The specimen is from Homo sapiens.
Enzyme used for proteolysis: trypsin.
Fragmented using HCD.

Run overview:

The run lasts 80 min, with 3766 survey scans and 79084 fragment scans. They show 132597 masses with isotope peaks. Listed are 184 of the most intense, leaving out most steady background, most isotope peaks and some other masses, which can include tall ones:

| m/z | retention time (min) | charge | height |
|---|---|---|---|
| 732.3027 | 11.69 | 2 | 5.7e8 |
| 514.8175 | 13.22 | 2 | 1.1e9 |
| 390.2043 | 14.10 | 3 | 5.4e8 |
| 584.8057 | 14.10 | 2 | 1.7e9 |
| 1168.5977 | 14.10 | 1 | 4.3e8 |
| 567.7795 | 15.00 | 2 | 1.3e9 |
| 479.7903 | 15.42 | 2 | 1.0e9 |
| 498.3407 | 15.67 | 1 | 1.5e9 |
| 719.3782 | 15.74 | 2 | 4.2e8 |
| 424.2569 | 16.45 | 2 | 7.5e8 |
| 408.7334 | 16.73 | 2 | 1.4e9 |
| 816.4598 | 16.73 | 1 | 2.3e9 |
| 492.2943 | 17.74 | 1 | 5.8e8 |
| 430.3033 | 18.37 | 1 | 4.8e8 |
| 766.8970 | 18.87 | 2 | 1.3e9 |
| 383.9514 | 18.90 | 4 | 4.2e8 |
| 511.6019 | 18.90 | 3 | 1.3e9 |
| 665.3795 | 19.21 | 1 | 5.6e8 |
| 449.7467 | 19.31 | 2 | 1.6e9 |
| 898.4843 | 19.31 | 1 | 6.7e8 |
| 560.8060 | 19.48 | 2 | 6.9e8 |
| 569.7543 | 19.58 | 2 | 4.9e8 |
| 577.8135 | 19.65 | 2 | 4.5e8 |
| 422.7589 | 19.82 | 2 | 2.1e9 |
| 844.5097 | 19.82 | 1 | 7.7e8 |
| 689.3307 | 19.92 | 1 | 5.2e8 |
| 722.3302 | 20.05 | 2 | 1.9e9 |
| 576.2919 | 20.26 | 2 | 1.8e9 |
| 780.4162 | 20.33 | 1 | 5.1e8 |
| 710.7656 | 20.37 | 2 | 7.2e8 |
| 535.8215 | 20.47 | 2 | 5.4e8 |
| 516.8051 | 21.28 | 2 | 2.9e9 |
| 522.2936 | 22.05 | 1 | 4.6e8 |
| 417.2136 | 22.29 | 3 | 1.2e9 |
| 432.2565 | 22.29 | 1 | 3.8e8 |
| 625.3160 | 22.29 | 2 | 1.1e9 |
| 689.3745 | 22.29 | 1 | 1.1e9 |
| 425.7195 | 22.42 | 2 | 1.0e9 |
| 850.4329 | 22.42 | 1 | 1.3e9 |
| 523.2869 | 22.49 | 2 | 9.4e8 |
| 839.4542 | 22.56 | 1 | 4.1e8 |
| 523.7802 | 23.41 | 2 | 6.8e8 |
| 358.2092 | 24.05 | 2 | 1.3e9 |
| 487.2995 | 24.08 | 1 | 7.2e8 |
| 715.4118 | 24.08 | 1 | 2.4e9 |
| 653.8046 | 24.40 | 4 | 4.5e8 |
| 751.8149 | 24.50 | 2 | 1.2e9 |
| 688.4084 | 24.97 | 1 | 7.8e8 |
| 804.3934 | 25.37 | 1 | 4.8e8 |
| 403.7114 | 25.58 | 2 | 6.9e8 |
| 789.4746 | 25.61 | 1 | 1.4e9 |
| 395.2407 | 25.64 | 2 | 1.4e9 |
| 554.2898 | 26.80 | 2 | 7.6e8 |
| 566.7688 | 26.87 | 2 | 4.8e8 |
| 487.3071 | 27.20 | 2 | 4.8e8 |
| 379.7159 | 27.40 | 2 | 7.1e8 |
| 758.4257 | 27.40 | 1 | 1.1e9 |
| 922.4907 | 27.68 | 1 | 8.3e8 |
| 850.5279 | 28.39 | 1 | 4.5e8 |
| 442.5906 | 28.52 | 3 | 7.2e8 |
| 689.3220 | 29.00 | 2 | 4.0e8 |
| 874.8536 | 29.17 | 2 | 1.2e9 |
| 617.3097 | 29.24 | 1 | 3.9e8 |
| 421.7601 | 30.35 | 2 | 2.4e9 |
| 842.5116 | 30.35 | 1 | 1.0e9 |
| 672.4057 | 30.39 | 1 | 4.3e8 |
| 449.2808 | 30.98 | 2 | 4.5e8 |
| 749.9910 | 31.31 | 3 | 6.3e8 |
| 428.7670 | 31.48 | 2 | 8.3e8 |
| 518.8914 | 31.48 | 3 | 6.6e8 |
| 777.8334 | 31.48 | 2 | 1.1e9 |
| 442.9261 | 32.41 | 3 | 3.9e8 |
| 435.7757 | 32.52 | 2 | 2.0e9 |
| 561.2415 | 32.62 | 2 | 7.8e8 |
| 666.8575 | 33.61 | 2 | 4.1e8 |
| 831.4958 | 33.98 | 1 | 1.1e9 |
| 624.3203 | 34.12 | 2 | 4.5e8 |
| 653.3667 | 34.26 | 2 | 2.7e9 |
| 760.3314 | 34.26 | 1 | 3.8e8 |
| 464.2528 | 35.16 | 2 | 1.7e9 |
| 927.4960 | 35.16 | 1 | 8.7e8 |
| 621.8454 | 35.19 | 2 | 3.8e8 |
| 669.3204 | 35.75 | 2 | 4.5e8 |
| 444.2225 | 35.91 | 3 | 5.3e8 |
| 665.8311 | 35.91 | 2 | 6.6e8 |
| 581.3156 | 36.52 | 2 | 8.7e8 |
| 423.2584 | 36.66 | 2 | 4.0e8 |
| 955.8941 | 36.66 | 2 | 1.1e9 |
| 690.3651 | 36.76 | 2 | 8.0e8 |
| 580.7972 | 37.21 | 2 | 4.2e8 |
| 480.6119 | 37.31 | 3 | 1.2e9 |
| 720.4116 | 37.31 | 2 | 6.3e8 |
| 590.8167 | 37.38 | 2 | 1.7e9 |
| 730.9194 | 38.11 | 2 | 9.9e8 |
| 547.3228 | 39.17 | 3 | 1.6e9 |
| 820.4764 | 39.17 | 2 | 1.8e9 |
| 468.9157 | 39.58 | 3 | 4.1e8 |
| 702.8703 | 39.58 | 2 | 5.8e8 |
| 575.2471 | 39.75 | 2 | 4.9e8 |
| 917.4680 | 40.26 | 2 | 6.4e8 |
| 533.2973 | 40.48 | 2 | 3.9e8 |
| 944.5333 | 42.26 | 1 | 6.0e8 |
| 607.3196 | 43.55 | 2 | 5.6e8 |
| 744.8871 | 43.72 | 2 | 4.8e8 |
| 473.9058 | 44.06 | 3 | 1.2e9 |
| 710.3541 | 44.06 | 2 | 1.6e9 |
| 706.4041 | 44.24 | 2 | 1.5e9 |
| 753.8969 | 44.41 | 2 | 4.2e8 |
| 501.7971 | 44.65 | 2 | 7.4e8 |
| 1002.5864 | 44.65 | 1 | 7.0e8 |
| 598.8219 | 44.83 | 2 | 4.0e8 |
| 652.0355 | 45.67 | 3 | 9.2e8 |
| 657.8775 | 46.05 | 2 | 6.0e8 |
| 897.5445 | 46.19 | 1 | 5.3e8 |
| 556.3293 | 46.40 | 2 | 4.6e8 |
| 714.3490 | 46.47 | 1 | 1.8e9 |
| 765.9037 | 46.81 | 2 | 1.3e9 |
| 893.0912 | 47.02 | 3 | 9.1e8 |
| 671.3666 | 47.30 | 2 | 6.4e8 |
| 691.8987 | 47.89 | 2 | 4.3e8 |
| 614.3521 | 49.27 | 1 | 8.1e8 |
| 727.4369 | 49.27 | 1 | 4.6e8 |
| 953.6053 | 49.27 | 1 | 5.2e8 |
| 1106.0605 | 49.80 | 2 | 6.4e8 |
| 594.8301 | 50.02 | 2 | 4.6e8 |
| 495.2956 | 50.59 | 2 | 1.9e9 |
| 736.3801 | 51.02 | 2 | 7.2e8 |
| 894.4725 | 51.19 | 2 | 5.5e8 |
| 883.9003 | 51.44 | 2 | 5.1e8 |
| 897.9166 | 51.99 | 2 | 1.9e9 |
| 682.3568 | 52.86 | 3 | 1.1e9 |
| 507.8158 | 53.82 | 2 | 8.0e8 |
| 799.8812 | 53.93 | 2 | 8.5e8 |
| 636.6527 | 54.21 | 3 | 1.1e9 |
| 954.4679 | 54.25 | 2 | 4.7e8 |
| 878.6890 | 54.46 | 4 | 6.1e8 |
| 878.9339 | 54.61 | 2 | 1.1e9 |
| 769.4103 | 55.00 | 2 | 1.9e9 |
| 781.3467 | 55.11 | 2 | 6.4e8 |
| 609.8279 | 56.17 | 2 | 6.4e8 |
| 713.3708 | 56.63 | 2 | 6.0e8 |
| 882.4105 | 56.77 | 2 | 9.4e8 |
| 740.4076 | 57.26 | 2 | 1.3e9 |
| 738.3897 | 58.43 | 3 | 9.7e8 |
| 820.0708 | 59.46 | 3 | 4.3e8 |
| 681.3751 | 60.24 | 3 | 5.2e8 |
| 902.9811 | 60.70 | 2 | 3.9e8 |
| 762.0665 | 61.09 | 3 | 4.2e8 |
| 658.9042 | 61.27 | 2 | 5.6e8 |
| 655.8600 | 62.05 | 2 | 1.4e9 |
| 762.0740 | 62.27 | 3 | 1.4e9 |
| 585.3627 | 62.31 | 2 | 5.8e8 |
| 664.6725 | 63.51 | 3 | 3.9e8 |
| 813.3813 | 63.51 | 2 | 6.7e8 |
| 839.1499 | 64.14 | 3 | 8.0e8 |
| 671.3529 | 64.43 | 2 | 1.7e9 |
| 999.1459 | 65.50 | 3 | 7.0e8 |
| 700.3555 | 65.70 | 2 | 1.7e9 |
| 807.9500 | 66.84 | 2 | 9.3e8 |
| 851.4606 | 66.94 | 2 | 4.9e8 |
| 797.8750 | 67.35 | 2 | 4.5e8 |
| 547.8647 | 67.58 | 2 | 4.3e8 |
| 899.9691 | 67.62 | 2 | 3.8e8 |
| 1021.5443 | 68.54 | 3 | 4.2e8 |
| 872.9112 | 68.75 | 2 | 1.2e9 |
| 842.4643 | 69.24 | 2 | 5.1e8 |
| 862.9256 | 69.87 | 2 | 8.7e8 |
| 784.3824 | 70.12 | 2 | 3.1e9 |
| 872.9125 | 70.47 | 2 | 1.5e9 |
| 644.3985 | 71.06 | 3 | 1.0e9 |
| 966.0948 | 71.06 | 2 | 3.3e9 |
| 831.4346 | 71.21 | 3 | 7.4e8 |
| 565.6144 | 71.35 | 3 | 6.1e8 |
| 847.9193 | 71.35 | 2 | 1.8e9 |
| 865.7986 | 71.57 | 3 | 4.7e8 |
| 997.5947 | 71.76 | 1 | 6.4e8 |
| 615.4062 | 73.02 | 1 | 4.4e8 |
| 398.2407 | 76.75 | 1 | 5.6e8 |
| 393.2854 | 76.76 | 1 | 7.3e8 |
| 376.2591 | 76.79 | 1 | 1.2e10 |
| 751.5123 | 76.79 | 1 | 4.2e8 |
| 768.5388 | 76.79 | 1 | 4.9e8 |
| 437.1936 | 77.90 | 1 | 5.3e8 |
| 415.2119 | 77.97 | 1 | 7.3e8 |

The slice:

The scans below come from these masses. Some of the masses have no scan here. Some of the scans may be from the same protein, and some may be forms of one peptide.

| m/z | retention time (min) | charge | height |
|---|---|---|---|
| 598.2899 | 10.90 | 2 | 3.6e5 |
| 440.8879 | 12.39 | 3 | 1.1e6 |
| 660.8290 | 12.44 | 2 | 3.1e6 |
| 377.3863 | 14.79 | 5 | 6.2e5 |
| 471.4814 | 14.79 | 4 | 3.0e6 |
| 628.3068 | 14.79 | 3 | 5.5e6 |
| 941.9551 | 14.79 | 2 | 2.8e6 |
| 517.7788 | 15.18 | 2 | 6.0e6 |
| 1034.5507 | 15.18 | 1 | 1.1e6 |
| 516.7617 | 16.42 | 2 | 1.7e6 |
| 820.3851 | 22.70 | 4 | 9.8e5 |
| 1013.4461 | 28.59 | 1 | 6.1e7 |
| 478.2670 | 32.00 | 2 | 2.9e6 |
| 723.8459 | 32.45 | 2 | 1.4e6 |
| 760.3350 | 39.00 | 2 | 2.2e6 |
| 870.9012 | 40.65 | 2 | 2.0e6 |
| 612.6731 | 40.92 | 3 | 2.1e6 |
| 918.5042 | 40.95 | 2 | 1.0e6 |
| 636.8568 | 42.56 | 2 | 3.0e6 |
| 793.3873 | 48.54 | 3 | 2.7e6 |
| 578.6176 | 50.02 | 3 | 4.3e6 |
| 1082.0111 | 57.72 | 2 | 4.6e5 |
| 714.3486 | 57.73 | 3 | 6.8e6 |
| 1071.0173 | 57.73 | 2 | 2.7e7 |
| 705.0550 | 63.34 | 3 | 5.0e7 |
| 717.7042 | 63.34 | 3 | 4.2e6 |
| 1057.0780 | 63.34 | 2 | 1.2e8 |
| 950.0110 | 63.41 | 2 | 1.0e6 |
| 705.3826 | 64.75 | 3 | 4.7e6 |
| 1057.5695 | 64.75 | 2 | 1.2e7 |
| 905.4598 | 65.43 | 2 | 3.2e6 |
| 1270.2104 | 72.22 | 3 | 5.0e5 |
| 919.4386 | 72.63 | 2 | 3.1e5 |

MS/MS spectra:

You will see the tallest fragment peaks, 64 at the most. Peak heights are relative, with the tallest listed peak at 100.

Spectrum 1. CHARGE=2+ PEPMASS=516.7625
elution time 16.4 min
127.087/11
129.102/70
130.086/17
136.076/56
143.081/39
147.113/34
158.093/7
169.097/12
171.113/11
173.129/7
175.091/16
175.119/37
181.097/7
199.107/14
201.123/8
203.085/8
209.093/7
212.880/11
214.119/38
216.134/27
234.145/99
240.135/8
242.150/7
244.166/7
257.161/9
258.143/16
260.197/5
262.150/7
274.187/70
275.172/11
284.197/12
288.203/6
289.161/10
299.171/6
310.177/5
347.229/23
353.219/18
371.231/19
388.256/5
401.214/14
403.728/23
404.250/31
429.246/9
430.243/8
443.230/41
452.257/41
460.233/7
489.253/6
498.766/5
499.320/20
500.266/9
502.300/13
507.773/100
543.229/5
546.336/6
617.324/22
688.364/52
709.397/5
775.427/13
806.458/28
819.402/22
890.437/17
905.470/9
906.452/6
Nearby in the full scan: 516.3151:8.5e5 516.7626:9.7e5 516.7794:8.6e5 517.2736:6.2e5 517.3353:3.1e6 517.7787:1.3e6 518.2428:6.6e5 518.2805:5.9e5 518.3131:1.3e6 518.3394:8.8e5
Suggested sequence: AAAMAN(+0.98)NLQK [fairly high] / AAAMANN(+0.98)LQK [very low]
Protein: RNA-binding protein 39 (RBM39, Q14498)
What each peak is, taking the likeliest candidate: 129.102 [y1-18], 688.364 [y6], 143.081 [b2], 214.119 [b3], 147.113 [y1], 617.324 [y5], 819.402 [y7], 371.231 [y3-17], 130.086 [y1-17], 890.437 [y8], 258.143 [y2-17], 502.300 [y4], 275.172 [y2], 257.161 [y2-18], 388.256 [y3]

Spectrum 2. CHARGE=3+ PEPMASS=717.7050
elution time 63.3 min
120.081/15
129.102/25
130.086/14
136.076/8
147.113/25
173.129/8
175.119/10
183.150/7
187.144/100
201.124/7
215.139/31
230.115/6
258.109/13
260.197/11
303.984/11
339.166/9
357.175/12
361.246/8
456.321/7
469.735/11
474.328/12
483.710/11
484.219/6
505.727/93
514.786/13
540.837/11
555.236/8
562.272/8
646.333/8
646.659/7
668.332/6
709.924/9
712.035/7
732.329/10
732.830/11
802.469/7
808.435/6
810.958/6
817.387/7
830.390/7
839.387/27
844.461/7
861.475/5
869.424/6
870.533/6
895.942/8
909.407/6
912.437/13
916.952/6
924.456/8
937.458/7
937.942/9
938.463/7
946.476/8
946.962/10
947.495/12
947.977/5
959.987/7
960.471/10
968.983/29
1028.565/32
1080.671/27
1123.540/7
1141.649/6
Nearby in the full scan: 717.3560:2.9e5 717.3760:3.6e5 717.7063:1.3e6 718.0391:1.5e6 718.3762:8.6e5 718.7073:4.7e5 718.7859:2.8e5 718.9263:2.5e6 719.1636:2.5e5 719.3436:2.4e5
Suggested sequence: TILSNQTVDIPENVDITLK with a potassium ion in place of a proton (+37.956 Da) (unlocalised) [fairly high]
Protein: Large ribosomal subunit protein uL6 (RPL9, P32969)
What each peak is: 187.144 [a2], 1028.565 [y9], 215.139 [b2], 968.983 [y17^2+], 129.102 [y1-18], 147.113 [y1], 130.086 [y1-17], 912.437 [y16^2+], 514.786 [y9^2+], 474.328 [y4], 260.197 [y2], 960.471 [y17-17^2+], 361.246 [y3], 1123.540 [b10], 456.321 [y4-18], 802.469 [y7], 959.987 [y17-18^2+], 712.035 [p-17^3+], 1141.649 [y10]

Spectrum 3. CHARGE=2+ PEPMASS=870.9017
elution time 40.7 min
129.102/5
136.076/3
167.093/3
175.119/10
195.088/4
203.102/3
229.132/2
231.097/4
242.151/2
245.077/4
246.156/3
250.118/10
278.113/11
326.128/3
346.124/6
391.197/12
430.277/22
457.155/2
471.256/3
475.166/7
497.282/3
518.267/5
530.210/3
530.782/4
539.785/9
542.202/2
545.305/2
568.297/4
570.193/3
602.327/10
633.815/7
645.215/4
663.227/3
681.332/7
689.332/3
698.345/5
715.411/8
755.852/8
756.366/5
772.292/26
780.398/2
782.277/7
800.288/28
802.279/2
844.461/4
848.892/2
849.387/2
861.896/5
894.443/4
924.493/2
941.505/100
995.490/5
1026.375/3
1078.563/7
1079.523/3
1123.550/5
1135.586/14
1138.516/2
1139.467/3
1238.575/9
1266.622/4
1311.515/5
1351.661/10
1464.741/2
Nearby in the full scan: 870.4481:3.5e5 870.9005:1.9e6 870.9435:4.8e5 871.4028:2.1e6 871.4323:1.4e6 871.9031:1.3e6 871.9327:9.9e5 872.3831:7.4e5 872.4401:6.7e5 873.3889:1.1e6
Suggested sequence: TEDEMGHPEIGDAIAR [high]
Protein: Farnesyl pyrophosphate synthase (FDPS, P14324)
What each peak is: 941.505 [y9], 800.288 [b7], 772.292 [a7], 430.277 [y4], 1135.586 [y11], 602.327 [y6], 175.119 [y1], 539.785 [y10^2+], 755.852 [y14^2+], 715.411 [y7], 475.166 [b4], 1078.563 [y10], 633.815 [y12^2+], 782.277 [b7-18], 346.124 [b3], 1311.515 [b12], 861.896 [p-18^2+], 231.097 [b2], 1266.622 [y12], 568.297 [y11^2+], 195.088 [int. GH], 645.215 [b6-18], 245.077 [int. ED], 530.782 [y10-18^2+], 689.332 [y13-18^2+], 246.156 [y2], 663.227 [b6], 167.093 [int. GH-28], 471.256 [y9^2+], 203.102 [a2], 1026.375 [b9], 1139.467 [b10], 326.128 [int. MGH], 229.132 [y2-17], 545.305 [y5], 457.155 [b4-18]

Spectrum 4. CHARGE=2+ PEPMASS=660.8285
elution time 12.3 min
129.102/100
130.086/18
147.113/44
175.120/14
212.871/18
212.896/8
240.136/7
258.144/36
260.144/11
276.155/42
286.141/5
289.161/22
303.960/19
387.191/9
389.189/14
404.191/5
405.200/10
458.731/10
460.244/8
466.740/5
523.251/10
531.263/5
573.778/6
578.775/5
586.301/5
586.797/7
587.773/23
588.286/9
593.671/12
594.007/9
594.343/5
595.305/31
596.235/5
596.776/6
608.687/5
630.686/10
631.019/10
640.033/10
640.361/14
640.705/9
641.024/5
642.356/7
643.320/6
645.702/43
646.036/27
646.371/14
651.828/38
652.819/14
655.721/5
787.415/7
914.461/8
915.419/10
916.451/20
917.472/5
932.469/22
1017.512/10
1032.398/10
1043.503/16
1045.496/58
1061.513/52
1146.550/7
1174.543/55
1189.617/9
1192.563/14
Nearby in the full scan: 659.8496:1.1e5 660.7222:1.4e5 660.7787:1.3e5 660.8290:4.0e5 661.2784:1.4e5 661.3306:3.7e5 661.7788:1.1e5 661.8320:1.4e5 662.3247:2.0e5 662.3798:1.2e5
Suggested sequence: MKELREEEEK [high]
Protein: Zinc finger matrin-type protein 2 (ZMAT2, Q96NC0)
What each peak is: 129.102 [y1-18], 1045.496 [b8], 1174.543 [b9], 1061.513 [y8], 147.113 [y1], 276.155 [y2], 651.828 [p-18^2+], 258.144 [y2-18], 595.305 [y9^2+], 587.773 [b9^2+], 932.469 [y7], 916.451 [b7], 130.086 [y1-17], 1043.503 [y8-18], 389.189 [b3], 640.361 [b5-18], 260.144 [b2], 458.731 [b7^2+], 405.200 [y3], 523.251 [b8^2+], 1189.617 [y9], 387.191 [y3-18], 914.461 [y7-18], 787.415 [b6], 1146.550 [a9], 586.797 [y9-17^2+], 578.775 [b9-18^2+], 531.263 [y8^2+], 466.740 [y7^2+], 586.301 [y9-18^2+]

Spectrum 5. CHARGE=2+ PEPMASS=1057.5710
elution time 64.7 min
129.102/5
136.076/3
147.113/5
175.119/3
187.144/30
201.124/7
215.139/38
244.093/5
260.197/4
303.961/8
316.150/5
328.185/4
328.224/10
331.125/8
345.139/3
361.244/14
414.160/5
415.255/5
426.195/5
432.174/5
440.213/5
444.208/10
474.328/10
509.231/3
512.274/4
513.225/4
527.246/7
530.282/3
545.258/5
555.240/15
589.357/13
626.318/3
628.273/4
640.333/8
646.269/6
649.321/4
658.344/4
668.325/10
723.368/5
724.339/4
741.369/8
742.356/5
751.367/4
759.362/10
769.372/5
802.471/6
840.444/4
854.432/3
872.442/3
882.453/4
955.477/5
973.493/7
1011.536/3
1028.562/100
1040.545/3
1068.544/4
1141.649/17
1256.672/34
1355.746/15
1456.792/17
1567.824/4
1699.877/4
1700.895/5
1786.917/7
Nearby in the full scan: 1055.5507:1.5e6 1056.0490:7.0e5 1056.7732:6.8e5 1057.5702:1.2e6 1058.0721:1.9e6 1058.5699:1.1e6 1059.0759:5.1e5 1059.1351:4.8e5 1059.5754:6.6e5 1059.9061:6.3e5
Against scan 2, the neutral mass is about 36.97 Da lighter. The peaks in common include that scan's b2, y1, y2, y3, y4, y7, y9 and y10.
Suggested sequence: TILSN(+0.98)QTVDIPENVDITLK [high]
Protein: Large ribosomal subunit protein uL6 (RPL9, P32969)
What each peak is: 1028.562 [y9], 215.139 [b2], 1256.672 [y11], 187.144 [a2], 1456.792 [y13], 1141.649 [y10], 1355.746 [y12], 555.240 [int. PENVD], 361.244 [y3], 589.357 [y5], 328.224 [b3], 668.325 [int. PENVDI], 444.208 [int. LSN(+0.98)Q], 474.328 [y4], 640.333 [b6-18], 331.125 [int. SN(+0.98)Q], 201.124 [int. LS], 1786.917 [y16], 973.493 [b9], 802.471 [y7], 147.113 [y1], 955.477 [b9-18], 415.255 [b4], 129.102 [y1-18], 1700.895 [y15 isotope], 440.213 [int. PENV], 432.174 [int. SN(+0.98)QT], 742.356 [b7-17], 244.093 [int. N(+0.98)Q], 316.150 [int. LSN(+0.98)], 1699.877 [y15], 328.185 [int. VDI], 260.197 [y2], 840.444 [b8-18], 512.274 [b5-18], 1567.824 [y14-17], 658.344 [b6], 530.282 [b5], 1011.536 [y9-17], 345.139 [int. N(+0.98)QT]

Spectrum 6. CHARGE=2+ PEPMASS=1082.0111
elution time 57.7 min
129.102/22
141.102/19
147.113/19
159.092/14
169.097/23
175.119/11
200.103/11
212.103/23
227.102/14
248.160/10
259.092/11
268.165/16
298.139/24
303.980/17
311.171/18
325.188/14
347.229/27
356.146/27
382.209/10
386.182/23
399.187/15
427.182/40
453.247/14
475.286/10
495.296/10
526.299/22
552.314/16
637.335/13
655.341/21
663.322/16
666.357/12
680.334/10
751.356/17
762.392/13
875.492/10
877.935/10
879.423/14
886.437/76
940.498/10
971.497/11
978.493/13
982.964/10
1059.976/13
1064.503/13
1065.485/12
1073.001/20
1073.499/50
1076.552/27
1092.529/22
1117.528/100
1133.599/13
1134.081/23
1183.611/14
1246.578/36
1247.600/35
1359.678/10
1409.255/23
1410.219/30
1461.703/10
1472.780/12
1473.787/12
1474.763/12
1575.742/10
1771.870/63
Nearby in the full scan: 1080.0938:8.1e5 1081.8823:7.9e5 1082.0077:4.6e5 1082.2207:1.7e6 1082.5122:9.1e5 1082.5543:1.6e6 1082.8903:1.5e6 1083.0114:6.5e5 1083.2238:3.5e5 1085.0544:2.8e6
Suggested sequence: no peptide assigned

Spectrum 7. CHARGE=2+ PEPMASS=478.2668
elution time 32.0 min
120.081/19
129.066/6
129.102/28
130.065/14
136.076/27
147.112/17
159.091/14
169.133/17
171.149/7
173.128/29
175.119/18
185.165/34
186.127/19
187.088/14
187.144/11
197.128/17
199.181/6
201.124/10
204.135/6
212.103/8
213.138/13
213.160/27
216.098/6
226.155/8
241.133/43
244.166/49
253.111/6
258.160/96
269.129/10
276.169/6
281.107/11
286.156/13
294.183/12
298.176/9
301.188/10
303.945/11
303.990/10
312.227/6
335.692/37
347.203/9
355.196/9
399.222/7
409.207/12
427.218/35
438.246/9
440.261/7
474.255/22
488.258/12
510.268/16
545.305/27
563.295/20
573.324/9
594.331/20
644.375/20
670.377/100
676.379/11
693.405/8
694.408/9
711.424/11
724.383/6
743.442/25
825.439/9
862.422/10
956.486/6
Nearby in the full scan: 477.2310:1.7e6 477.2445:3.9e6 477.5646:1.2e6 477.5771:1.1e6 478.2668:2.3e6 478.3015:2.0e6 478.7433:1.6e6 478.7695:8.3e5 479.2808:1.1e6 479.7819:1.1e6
Suggested sequence: WVPVTEPK [high]
Protein: B-cell CLL/lymphoma 7 protein family member A (BCL7A, Q4VC05)
What each peak is: 670.377 [y6], 258.160 [a2], 244.166 [y2], 335.692 [y6^2+], 427.218 [int. PVTE], 129.102 [y1-18], 474.255 [y4], 147.112 [y1], 159.091 [immonium W], 286.156 [b2], 298.176 [int. PVT], 355.196 [y3-18], 573.324 [y5], 226.155 [y2-18]
Likely interfering peptide: LVVVGAGGVGK, 2+, precursor 478.30. Ions: 204.135 [y2], 213.160 [b2], 312.227 [b3], 545.305 [y7], 644.375 [y8], 743.442 [y9]

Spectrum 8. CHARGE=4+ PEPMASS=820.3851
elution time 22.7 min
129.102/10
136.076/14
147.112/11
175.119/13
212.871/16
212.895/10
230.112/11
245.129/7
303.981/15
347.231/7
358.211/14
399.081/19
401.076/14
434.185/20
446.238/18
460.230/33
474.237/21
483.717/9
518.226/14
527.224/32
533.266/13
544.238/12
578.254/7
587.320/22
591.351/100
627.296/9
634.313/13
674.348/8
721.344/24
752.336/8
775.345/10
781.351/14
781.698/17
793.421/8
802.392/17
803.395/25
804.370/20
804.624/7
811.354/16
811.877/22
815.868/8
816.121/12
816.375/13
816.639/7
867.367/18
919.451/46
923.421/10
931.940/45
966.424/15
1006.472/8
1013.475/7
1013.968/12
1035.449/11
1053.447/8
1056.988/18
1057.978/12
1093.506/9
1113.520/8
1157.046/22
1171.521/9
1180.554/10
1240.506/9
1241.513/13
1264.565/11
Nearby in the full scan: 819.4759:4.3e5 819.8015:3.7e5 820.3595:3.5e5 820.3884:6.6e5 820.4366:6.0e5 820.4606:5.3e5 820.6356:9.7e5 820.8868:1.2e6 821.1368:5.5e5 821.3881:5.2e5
Suggested sequence: unknown

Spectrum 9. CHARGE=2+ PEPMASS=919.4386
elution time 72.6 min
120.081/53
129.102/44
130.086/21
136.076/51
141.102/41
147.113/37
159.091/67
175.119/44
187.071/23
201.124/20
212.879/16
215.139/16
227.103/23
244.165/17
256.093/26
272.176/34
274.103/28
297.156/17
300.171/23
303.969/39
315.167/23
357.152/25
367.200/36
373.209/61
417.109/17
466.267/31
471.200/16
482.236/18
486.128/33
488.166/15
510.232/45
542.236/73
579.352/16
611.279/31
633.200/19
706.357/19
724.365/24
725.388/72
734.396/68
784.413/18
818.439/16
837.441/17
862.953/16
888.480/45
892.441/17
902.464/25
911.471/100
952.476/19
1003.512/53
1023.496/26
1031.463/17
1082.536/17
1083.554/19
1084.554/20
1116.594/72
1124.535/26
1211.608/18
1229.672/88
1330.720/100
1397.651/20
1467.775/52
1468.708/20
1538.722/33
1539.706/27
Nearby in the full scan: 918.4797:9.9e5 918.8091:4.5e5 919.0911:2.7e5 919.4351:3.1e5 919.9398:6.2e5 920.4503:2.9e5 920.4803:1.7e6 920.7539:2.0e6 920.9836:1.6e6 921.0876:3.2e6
Suggested sequence: IWGEDTLMEYLENPK [low]
Protein: Cytochrome c (CYCS, P99999), if the peptide is right
What each peak is: 159.091 [immonium W], 136.076 [immonium Y], 129.102 [y1-18], 147.113 [y1], 272.176 [a2], 1538.722 [y13], 1023.496 [y8], 300.171 [b2], 130.086 [y1-17], 892.441 [y7], 244.165 [y2]

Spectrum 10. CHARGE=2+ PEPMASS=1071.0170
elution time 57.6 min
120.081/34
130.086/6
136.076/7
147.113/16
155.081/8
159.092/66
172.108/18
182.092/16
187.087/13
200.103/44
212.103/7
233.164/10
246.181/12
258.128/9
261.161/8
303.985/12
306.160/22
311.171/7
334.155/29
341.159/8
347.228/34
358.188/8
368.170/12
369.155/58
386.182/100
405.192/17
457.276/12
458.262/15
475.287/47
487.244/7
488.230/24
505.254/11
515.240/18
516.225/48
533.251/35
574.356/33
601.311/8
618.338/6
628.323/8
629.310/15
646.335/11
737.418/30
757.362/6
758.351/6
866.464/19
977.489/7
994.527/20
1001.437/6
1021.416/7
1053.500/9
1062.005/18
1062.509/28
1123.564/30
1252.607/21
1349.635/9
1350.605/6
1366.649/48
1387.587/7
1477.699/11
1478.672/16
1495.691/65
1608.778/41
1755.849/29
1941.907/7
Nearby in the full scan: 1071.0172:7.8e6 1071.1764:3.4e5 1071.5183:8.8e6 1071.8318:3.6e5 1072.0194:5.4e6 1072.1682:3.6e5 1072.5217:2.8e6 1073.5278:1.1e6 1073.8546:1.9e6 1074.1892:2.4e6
Suggested sequence: QAWFIENEEQEYVQTVK [high]
Protein: Annexin A1 (ANXA1, P04083)
What each peak is: 386.182 [b3], 159.092 [immonium W], 1495.691 [y12], 369.155 [b3-17], 1366.649 [y11], 516.225 [b4-17], 475.287 [y4], 200.103 [b2], 1608.778 [y13], 533.251 [b4], 347.228 [y3], 120.081 [immonium F], 574.356 [y5], 737.418 [y6], 1123.564 [y9], 334.155 [int. WF], 1755.849 [y14], 1062.509 [p-17^2+], 306.160 [int. WF-28], 1252.607 [y10], 994.527 [y8], 866.464 [y7], 515.240 [b4-18], 1062.005 [p-18^2+], 172.108 [a2], 405.192 [int. AWF], 182.092 [b2-18], 1478.672 [y12-17], 147.113 [y1], 629.310 [b5-17], 458.262 [y4-17], 368.170 [b3-18], 246.181 [y2], 457.276 [y4-18], 505.254 [a4], 646.335 [b5], 233.164 [int. FI-28], 628.323 [b5-18], 261.161 [int. FI], 358.188 [a3], 136.076 [immonium Y], 1941.907 [y15], 977.489 [y8-17], 1387.587 [b11-17], 757.362 [b6-18], 1001.437 [b8-17], 758.351 [b6-17], 618.338 [a5], 130.086 [y1-17]

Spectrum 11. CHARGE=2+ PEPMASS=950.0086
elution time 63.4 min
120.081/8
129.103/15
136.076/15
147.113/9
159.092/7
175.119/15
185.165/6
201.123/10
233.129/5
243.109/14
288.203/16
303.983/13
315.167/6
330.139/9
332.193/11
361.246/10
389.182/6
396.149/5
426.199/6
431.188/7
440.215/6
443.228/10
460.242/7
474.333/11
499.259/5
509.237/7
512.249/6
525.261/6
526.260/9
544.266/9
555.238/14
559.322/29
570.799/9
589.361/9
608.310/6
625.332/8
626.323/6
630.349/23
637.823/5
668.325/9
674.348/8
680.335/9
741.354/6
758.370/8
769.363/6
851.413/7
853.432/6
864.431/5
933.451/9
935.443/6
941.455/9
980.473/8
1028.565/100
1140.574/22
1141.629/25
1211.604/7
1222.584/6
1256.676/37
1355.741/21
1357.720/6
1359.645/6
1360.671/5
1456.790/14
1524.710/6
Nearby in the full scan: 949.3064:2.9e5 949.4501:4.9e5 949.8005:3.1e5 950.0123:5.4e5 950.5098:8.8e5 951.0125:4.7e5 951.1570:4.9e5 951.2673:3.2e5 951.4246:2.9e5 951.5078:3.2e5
Relative to scan 5, the neutral mass is about 215.12 Da lighter. Recurring here: that scan's y3, y4, y5, y9, y10, y11, y12 and y13. Moved by the same mass: scan 5's b6 to 443.228 (b4 here), b9 to 758.370 (b7 here).
Suggested sequence: LSNQTVDIPENVDITLK [high]
Protein: Large ribosomal subunit protein uL6 (RPL9, P32969)
What each peak is: 1028.565 [y9], 1256.676 [y11], 1141.629 [y10], 1355.741 [y12], 129.103 [y1-18], 243.109 [int. NQ], 1456.790 [y13], 474.333 [y4], 201.123 [b2], 443.228 [b4], 361.246 [y3], 589.361 [y5], 668.325 [int. PENVDI], 330.139 [int. SNQ], 147.113 [y1], 544.266 [b5], 526.260 [b5-18], 758.370 [b7], 625.332 [b6-18], 431.188 [int. SNQT], 1211.604 [b11], 440.215 [int. PENV], 853.432 [b8-18], 741.354 [b7-17], 315.167 [b3], 626.323 [b6-17], 426.199 [b4-17]

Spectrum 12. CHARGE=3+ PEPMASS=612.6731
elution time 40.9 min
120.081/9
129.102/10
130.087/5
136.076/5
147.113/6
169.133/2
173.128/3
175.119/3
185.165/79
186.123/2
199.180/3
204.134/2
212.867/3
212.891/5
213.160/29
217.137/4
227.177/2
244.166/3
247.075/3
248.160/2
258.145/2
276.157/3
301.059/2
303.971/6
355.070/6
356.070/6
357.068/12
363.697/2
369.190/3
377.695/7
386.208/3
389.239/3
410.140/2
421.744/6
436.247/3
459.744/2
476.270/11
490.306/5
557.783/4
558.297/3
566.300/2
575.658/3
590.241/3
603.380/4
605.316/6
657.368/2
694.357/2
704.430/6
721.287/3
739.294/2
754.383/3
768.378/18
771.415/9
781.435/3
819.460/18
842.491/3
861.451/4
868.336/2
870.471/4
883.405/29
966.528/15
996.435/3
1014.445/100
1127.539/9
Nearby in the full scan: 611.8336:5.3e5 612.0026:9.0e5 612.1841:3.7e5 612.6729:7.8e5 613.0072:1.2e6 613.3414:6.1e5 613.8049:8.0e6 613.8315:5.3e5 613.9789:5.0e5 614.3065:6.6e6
Suggested sequence: RKGTDVNVFN(+0.98)TILTTR [high]
Protein: Annexin A1 (ANXA1, P04083)
What each peak is: 819.460 [y7], 966.528 [y8], 120.081 [immonium F], 771.415 [b7], 377.695 [b7-17^2+], 704.430 [y6], 490.306 [y4], 603.380 [y5], 557.783 [b10-18^2+], 870.471 [b8], 754.383 [b7-17], 558.297 [b5], 175.119 [y1], 386.208 [b7^2+], 657.368 [b6]

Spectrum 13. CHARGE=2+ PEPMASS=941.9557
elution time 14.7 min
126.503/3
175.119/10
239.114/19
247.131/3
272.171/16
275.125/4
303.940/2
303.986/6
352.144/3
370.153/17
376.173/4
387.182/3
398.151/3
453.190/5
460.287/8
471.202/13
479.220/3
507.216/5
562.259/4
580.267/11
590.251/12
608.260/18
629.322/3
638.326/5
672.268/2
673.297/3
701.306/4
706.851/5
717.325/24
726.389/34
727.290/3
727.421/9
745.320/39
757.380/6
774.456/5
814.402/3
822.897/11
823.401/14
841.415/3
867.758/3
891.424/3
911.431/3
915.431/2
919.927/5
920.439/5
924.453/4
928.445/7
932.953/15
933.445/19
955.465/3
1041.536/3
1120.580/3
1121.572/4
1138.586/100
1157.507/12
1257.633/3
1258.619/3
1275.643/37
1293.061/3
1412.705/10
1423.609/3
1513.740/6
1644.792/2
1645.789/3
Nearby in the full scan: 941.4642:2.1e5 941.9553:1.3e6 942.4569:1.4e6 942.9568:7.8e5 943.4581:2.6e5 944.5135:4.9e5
Suggested sequence: THMTHHPISDHEATLR [high]
Protein: HLA class I histocompatibility antigen, A alpha chain (HLA-A, P04439) (or a close relative)
What each peak is: 1138.586 [y10], 745.320 [b6], 1275.643 [y11], 726.389 [y6], 717.325 [a6], 933.445 [p-17^2+], 239.114 [b2], 608.260 [b5], 370.153 [b3], 932.953 [p-18^2+], 823.401 [y7-18], 471.202 [b4], 1157.507 [b10], 590.251 [b5-18], 580.267 [a5], 822.897 [y14^2+], 1412.705 [y12], 175.119 [y1], 460.287 [y4], 928.445 [y8], 1513.740 [y13], 757.380 [y13^2+], 453.190 [b4-18], 638.326 [y11^2+], 507.216 [int. HMTH], 706.851 [y12^2+], 376.173 [int. THH], 275.125 [int. HH], 891.424 [y15^2+], 1120.580 [y10-18], 911.431 [y8-17], 1041.536 [y9], 1423.609 [b12], 352.144 [b3-18], 955.465 [b8], 629.322 [y11-18^2+], 1257.633 [y11-18], 841.415 [y7], 1645.789 [y14 isotope], 247.131 [int. HH-28], 1258.619 [y11-17], 1644.792 [y14]

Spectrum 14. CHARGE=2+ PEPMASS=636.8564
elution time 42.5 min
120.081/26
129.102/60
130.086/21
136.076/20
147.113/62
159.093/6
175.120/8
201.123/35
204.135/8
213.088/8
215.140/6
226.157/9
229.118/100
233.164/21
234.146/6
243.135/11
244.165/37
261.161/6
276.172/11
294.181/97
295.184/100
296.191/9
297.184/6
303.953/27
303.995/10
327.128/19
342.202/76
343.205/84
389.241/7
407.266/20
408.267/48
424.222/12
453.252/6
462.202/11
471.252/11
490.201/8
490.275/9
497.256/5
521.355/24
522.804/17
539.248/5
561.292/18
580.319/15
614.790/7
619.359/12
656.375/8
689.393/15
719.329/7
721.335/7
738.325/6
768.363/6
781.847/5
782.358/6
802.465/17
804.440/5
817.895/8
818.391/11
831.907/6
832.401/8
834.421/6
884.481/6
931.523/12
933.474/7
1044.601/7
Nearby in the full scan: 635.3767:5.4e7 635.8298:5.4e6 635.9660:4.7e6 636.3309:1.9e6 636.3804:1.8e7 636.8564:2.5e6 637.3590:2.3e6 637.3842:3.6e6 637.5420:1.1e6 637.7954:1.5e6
Suggested sequence: LDLELKGDIEK [high]
Protein: Annexin A1 (ANXA1, P04083)
What each peak is: 229.118 [b2], 342.202 [b3], 147.113 [y1], 129.102 [y1-18], 201.123 [a2], 130.086 [y1-17], 561.292 [y5], 522.804 [y9^2+], 802.465 [y7], 689.393 [y6], 580.319 [y10^2+], 931.523 [y8], 471.252 [b4], 490.275 [b9-18^2+], 1044.601 [y9], 389.241 [y3], 884.481 [b8]

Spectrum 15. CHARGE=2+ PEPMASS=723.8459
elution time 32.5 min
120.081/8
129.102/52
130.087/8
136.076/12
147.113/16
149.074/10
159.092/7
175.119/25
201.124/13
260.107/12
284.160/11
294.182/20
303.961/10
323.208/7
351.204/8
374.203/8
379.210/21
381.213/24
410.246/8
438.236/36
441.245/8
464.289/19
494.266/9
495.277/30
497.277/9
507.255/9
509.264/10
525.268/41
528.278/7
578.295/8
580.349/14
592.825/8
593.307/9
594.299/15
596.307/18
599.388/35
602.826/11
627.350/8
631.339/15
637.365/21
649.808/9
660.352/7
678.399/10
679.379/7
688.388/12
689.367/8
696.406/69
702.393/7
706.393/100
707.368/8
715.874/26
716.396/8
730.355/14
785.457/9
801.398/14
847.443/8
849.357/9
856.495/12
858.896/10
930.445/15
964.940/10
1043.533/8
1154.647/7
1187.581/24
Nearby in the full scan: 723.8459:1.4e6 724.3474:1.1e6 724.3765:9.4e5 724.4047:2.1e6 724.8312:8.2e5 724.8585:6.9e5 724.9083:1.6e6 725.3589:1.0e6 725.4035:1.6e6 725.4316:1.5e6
Suggested sequence: MQGSLEAHVN(+0.98)GFR [high]
Protein: FACT complex subunit SPT16 (SUPT16H, Q9Y5B9)
What each peak is: 175.119 [y1], 1187.581 [y11], 379.210 [y3], 594.299 [y11^2+], 930.445 [y8], 801.398 [y7], 730.355 [y6], 260.107 [b2], 649.808 [y12-17^2+], 593.307 [y5], 120.081 [immonium F], 1043.533 [y9]

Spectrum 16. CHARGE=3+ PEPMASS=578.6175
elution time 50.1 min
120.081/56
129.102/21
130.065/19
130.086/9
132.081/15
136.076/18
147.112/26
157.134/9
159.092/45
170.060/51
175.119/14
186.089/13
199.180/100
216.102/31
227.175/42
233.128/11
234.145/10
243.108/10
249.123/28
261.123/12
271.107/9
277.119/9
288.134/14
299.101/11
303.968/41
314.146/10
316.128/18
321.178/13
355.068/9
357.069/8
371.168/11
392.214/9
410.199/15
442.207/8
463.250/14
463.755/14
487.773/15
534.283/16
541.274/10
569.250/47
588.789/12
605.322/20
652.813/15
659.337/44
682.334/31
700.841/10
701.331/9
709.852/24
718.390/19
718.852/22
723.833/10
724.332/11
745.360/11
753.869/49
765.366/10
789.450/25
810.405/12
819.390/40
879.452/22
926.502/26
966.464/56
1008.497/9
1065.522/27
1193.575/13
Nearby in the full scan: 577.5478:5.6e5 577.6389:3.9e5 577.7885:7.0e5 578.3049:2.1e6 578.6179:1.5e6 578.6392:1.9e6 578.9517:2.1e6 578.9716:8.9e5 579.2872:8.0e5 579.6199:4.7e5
Suggested sequence: WETPYMHALAAAASSK [high]
Protein: Guanidinoacetate N-methyltransferase (GAMT, Q14353)
What each peak is: 159.092 [immonium W], 659.337 [y13^2+], 147.112 [y1], 926.502 [y10], 789.450 [y9], 709.852 [y14^2+], 129.102 [y1-18], 605.322 [y7], 316.128 [b2], 136.076 [immonium Y], 534.283 [y6], 463.755 [y10^2+], 288.134 [a2], 463.250 [y5], 321.178 [y3], 234.145 [y2], 700.841 [y14-18^2+], 765.366 [y15-18^2+], 392.214 [y4], 701.331 [y14-17^2+], 130.086 [y1-17]
Likely interfering peptide: LLANQQVFHISC(+57.02)FR, 3+, precursor 578.31. Ions: 175.119 [y1], 227.175 [b2], 569.250 [y4], 682.334 [y5], 819.390 [y6], 966.464 [y7], 1065.522 [y8]

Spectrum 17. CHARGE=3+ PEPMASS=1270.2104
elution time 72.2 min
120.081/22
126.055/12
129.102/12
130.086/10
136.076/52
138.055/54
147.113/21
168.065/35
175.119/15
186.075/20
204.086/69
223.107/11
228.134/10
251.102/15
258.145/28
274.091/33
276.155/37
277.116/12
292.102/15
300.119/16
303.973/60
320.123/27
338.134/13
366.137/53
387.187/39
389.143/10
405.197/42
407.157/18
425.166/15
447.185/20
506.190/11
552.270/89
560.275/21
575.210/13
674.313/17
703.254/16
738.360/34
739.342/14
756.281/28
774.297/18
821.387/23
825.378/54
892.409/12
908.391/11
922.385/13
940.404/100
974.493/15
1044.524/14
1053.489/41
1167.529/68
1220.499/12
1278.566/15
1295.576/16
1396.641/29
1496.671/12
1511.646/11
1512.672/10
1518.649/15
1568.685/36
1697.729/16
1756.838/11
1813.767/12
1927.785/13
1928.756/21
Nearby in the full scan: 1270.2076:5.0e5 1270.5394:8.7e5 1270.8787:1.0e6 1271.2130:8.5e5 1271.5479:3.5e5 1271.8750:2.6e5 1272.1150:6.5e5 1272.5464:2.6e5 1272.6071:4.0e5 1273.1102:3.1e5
Suggested sequence: SSYSYDAPSDFINFSSLDDEGDTQNIDSWFEEK [high]
Protein: Targeting protein for Xklp2 (TPX2, Q9ULW0)
What each peak is: 940.404 [y7], 552.270 [y4], 1167.529 [y9], 825.378 [y6], 136.076 [immonium Y], 405.197 [y3], 1053.489 [y8], 387.187 [y3-18], 276.155 [y2], 1568.685 [y13], 1396.641 [y11], 258.145 [y2-18], 756.281 [b7-18], 320.123 [b3-18], 120.081 [immonium F], 147.113 [y1], 560.275 [int. PSDFI], 447.185 [int. YDAP], 407.157 [b4-18], 774.297 [b7], 674.313 [int. PSDFIN], 1697.729 [y14], 300.119 [int. PSD], 703.254 [b6], 425.166 [b4], 1278.566 [y10-17], 251.102 [int. SY], 922.385 [y7-18], 338.134 [b3], 1927.785 [y16], 277.116 [int. FE], 129.102 [y1-18], 223.107 [int. SY-28], 389.143 [int. DSW], 228.134 [int. IN], 130.086 [y1-17]

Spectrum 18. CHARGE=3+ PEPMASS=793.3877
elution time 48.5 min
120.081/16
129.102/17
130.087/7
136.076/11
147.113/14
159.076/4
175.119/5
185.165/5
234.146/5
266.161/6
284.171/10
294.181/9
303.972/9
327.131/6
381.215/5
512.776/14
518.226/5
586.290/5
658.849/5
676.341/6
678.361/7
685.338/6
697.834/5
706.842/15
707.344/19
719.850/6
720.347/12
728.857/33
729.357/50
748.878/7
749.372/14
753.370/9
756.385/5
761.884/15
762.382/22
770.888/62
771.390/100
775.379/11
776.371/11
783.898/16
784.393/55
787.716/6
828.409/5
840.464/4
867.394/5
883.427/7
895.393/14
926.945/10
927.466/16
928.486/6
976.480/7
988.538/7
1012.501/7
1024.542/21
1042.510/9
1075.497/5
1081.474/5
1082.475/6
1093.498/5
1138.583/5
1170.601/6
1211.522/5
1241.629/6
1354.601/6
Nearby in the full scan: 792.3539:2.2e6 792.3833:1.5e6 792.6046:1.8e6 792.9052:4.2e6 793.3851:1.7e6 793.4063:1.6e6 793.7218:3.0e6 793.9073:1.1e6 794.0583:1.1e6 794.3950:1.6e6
Suggested sequence: no peptide assigned

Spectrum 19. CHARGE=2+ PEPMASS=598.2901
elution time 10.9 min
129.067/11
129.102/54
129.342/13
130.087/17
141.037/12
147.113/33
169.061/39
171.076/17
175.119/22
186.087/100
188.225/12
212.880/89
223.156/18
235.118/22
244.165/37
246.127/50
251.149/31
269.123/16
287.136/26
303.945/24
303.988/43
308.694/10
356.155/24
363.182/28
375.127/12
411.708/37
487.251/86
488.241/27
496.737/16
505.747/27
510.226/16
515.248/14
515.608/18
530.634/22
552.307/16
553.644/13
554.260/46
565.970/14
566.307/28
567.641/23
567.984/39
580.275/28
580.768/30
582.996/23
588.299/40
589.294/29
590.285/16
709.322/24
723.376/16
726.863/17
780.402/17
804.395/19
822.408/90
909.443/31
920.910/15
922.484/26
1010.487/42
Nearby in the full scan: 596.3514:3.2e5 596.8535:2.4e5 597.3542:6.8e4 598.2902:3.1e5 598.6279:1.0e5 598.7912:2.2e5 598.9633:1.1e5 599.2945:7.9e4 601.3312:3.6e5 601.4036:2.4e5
Suggested sequence: GQTSPHTPNEK [high]
Protein: Prolyl 3-hydroxylase 1 (P3H1, Q32P28)
What each peak is: 186.087 [b2], 822.408 [y7], 487.251 [y4], 129.102 [y1-18], 1010.487 [y9], 588.299 [y5], 169.061 [b2-17], 411.708 [y7^2+], 147.113 [y1], 909.443 [y8], 363.182 [y6^2+], 505.747 [y9^2+], 287.136 [b3], 709.322 [b7], 356.155 [b4-18], 235.118 [int. PH], 804.395 [y7-18], 130.087 [y1-17], 496.737 [y9-18^2+], 269.123 [b3-18]

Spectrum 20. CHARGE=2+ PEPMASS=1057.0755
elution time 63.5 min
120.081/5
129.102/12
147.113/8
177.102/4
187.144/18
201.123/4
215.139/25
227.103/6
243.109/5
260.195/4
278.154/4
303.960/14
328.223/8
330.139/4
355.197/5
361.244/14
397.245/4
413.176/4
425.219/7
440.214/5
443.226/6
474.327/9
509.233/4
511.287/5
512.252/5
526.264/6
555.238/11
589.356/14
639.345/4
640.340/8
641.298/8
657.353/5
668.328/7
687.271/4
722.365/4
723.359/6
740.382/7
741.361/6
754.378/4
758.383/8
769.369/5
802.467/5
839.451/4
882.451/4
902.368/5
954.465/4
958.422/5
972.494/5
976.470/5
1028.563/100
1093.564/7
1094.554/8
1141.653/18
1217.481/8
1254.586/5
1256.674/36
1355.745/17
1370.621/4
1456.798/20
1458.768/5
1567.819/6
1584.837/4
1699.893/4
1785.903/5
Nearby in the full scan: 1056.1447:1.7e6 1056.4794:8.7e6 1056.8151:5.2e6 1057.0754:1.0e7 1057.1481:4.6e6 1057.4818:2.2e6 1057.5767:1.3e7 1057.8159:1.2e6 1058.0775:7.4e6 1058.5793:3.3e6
Against scan 5, the neutral mass is about 0.99 Da lighter. Shared peaks include scan 5's y4, y5, y7, y9, y10, y11, y12 and y13. Moved by the same mass: scan 5's b6 to 657.353, b9 to 972.494, y16 to 1785.903.
Suggested sequence: TILSNQTVDIPENVDITLK [high]
Protein: Large ribosomal subunit protein uL6 (RPL9, P32969)
What each peak is: 1028.563 [y9], 1256.674 [y11], 215.139 [b2], 1456.798 [y13], 187.144 [a2], 1141.653 [y10], 1355.745 [y12], 589.356 [y5], 361.244 [y3], 129.102 [y1-18], 555.238 [int. PENVD], 474.327 [y4], 328.223 [b3], 147.113 [y1], 740.382 [b7-18], 668.328 [int. PENVDI], 227.103 [int. PE], 1567.819 [y14-17], 443.226 [int. LSNQ], 802.467 [y7], 972.494 [b9], 511.287 [b5-18], 657.353 [b6], 243.109 [int. NQ], 1785.903 [y16], 440.214 [int. PENV], 639.345 [b6-18], 260.195 [y2], 397.245 [b4-18], 839.451 [b8-18], 330.139 [int. SNQ], 201.123 [int. LS], 1584.837 [y14]
Likely interfering peptide: GFSEEHNTWEPEKNLDC(+57.02)PELISEFMK, 3+, precursor 1056.15. Ions: 278.154 [y2], 425.219 [y3], 641.298 [y5], 687.271 [b6], 754.378 [y6], 902.368 [b8], 1093.564 [y9], 1217.481 [b10]

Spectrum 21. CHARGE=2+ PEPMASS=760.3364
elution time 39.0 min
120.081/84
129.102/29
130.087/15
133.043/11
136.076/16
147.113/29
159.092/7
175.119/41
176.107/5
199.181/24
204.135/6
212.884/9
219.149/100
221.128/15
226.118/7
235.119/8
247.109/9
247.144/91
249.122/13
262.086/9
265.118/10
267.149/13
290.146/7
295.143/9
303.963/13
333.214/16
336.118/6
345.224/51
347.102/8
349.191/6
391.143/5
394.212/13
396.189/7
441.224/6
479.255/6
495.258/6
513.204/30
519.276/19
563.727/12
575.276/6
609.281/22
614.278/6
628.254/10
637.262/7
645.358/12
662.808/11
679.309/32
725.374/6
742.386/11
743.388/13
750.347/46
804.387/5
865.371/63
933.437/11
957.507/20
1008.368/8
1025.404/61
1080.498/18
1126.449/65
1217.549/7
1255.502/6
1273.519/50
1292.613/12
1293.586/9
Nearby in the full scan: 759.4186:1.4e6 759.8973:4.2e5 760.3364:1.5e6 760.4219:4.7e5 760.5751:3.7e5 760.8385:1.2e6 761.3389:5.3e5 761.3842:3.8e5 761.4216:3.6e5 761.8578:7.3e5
Suggested sequence: VFFTC(+57.02)N(+0.98)AC(+57.02)GESVK [high]
Protein: Cell growth-regulating nucleolar protein (LYAR, Q9NX58)
What each peak is: 219.149 [a2], 247.144 [b2], 120.081 [immonium F], 1126.449 [y10], 865.371 [y8], 1025.404 [y9], 1273.519 [y11], 750.347 [y7], 679.309 [y6], 513.204 [y9^2+], 147.113 [y1], 129.102 [y1-18], 519.276 [y5], 333.214 [y3], 130.087 [y1-17], 221.128 [int. FT-28], 249.122 [int. FT], 394.212 [b3], 267.149 [int. FF-28], 563.727 [y10^2+], 133.043 [immonium C(cam)], 628.254 [y11-18^2+], 295.143 [int. FF], 262.086 [int. TC(+57.02)], 1008.368 [y9-17], 347.102 [int. C(+57.02)N(+0.98)A], 396.189 [int. FFT], 637.262 [y11^2+], 495.258 [b4], 1255.502 [y11-18]

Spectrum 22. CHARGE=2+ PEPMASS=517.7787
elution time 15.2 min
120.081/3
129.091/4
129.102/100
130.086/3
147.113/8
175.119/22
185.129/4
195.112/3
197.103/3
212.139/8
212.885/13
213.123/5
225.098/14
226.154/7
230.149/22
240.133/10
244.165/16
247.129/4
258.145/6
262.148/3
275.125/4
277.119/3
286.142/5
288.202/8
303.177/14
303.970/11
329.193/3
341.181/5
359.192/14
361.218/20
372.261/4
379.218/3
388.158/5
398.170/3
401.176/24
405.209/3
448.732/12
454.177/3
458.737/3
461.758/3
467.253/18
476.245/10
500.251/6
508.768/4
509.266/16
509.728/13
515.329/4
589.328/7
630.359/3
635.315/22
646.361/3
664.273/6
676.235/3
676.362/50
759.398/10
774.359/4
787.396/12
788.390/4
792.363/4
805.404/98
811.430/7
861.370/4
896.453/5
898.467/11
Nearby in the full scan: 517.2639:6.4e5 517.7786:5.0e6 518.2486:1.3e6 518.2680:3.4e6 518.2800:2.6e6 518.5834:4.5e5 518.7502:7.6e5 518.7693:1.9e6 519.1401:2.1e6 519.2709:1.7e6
Suggested sequence: TKESLDVSR [high]
Protein: Prolyl 3-hydroxylase 1 (P3H1, Q32P28)
What each peak is: 805.404 [y7], 676.362 [y6], 175.119 [y1], 230.149 [b2], 361.218 [y3], 467.253 [y8^2+], 509.266 [p-17^2+], 359.192 [b3], 787.396 [y7-18], 240.133 [int. KE-18], 476.245 [y4], 212.139 [b2-18], 589.328 [y5], 258.145 [int. KE], 341.181 [b3-18], 213.123 [b2-17], 508.768 [p-18^2+], 458.737 [y8-17^2+], 262.148 [y2]
Likely interfering peptide: HSYFEKPK, 2+, precursor 518.27. Ions: 147.113 [y1], 225.098 [b2], 244.165 [y2], 372.261 [y3], 388.158 [b3], 664.273 [b5], 792.363 [b6], 811.430 [y6], 898.467 [y7]

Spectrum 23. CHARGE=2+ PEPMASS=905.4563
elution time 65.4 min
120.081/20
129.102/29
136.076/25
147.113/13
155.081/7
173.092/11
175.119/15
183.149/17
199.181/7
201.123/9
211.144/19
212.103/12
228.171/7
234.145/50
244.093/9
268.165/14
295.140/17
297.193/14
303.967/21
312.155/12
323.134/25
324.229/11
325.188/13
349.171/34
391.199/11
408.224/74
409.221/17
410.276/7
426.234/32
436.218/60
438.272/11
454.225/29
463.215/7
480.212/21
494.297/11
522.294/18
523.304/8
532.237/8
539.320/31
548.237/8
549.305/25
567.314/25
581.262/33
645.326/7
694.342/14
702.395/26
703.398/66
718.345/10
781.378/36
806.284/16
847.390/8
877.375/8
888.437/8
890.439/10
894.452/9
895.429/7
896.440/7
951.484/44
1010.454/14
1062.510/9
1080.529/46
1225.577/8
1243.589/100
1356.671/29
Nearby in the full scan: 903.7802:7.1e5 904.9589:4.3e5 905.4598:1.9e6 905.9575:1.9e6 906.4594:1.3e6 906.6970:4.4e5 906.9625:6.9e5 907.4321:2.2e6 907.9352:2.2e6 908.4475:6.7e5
Suggested sequence: EGGPLLYEGISLTMN(+0.98)SK [high]
Protein: Prolyl 3-hydroxylase 1 (P3H1, Q32P28)
What each peak is: 1243.589 [y11], 436.218 [b5-18], 234.145 [y2], 1080.529 [y10], 951.484 [y9], 781.378 [y7], 349.171 [y3], 581.262 [y5], 426.234 [a5], 539.320 [a6], 129.102 [y1-18], 1356.671 [y12], 454.225 [b5], 549.305 [b6-18], 136.076 [immonium Y], 323.134 [b4-18], 567.314 [b6], 480.212 [y4], 211.144 [int. PL], 183.149 [int. PL-28], 268.165 [int. GPL], 694.342 [y6], 325.188 [int. GGPL], 147.113 [y1], 212.103 [int. GGP], 324.229 [int. PLL], 894.452 [y8], 1062.510 [y10-18], 244.093 [b3], 201.123 [int. IS], 1225.577 [y11-18], 896.440 [p-18^2+], 155.081 [int. GP]

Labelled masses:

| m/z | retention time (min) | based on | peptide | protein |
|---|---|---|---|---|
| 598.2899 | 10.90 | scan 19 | GQTSPHTPNEK | P3H1 |
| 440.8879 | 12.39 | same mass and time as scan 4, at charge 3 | MKELREEEEK | ZMAT2 |
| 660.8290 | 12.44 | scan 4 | MKELREEEEK | ZMAT2 |
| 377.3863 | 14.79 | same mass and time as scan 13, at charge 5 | THMTHHPISDHEATLR | HLA-A (or a close relative) |
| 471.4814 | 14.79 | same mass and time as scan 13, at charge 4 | THMTHHPISDHEATLR | HLA-A (or a close relative) |
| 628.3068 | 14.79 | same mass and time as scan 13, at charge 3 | THMTHHPISDHEATLR | HLA-A (or a close relative) |
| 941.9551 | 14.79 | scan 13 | THMTHHPISDHEATLR | HLA-A (or a close relative) |
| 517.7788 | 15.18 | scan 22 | TKESLDVSR | P3H1 |
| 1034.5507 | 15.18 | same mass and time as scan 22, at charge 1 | TKESLDVSR | P3H1 |
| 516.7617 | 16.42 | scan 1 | AAAMAN(+0.98)NLQK (site uncertain) | RBM39 |
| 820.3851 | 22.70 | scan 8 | no label | - |
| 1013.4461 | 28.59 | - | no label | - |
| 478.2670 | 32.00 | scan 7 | WVPVTEPK | BCL7A |
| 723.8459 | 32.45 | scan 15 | MQGSLEAHVN(+0.98)GFR | SUPT16H |
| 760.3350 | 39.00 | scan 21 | VFFTC(+57.02)N(+0.98)AC(+57.02)GESVK | LYAR |
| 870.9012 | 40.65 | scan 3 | TEDEMGHPEIGDAIAR | FDPS |
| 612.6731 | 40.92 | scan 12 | RKGTDVNVFN(+0.98)TILTTR | ANXA1 |
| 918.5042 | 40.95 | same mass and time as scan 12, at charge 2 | RKGTDVNVFN(+0.98)TILTTR | ANXA1 |
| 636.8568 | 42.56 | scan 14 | LDLELKGDIEK | ANXA1 |
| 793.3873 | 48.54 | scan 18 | no label | - |
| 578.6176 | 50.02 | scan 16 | WETPYMHALAAAASSK | GAMT |
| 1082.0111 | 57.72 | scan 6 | no label | - |
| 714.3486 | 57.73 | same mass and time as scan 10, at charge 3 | QAWFIENEEQEYVQTVK | ANXA1 |
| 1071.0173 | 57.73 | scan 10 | QAWFIENEEQEYVQTVK | ANXA1 |
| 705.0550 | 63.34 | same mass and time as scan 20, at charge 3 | TILSNQTVDIPENVDITLK | RPL9 |
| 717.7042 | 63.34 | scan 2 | TILSNQTVDIPENVDITLK, carrying a potassium ion in place of a proton (+37.956 Da) at an undetermined site | RPL9 |
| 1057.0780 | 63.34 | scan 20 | TILSNQTVDIPENVDITLK | RPL9 |
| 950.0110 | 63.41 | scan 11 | LSNQTVDIPENVDITLK | RPL9 |
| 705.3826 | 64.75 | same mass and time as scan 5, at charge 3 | TILSN(+0.98)QTVDIPENVDITLK | RPL9 |
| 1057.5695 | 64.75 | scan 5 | TILSN(+0.98)QTVDIPENVDITLK | RPL9 |
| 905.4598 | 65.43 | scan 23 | EGGPLLYEGISLTMN(+0.98)SK | P3H1 |
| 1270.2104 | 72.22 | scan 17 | SSYSYDAPSDFINFSSLDDEGDTQNIDSWFEEK | TPX2 |
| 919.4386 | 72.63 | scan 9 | IWGEDTLMEYLENPK (uncertain) | CYCS, if the peptide is right |

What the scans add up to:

- Scans 2, 5, 11 and 20: 2 peptides of Large ribosomal subunit protein uL6 (RPL9, P32969). These scans cover residues 3-21 of its 192 residues.
- Scans 10, 12 and 14: 3 peptides of Annexin A1 (ANXA1, P04083). These scans cover residues 10-26, 213-228 and 252-262 of its 346 residues.
- Scans 19, 22 and 23: 3 peptides of Prolyl 3-hydroxylase 1 (P3H1, Q32P28). These scans cover residues 436-444, 448-464 and 502-512 of its 736 residues.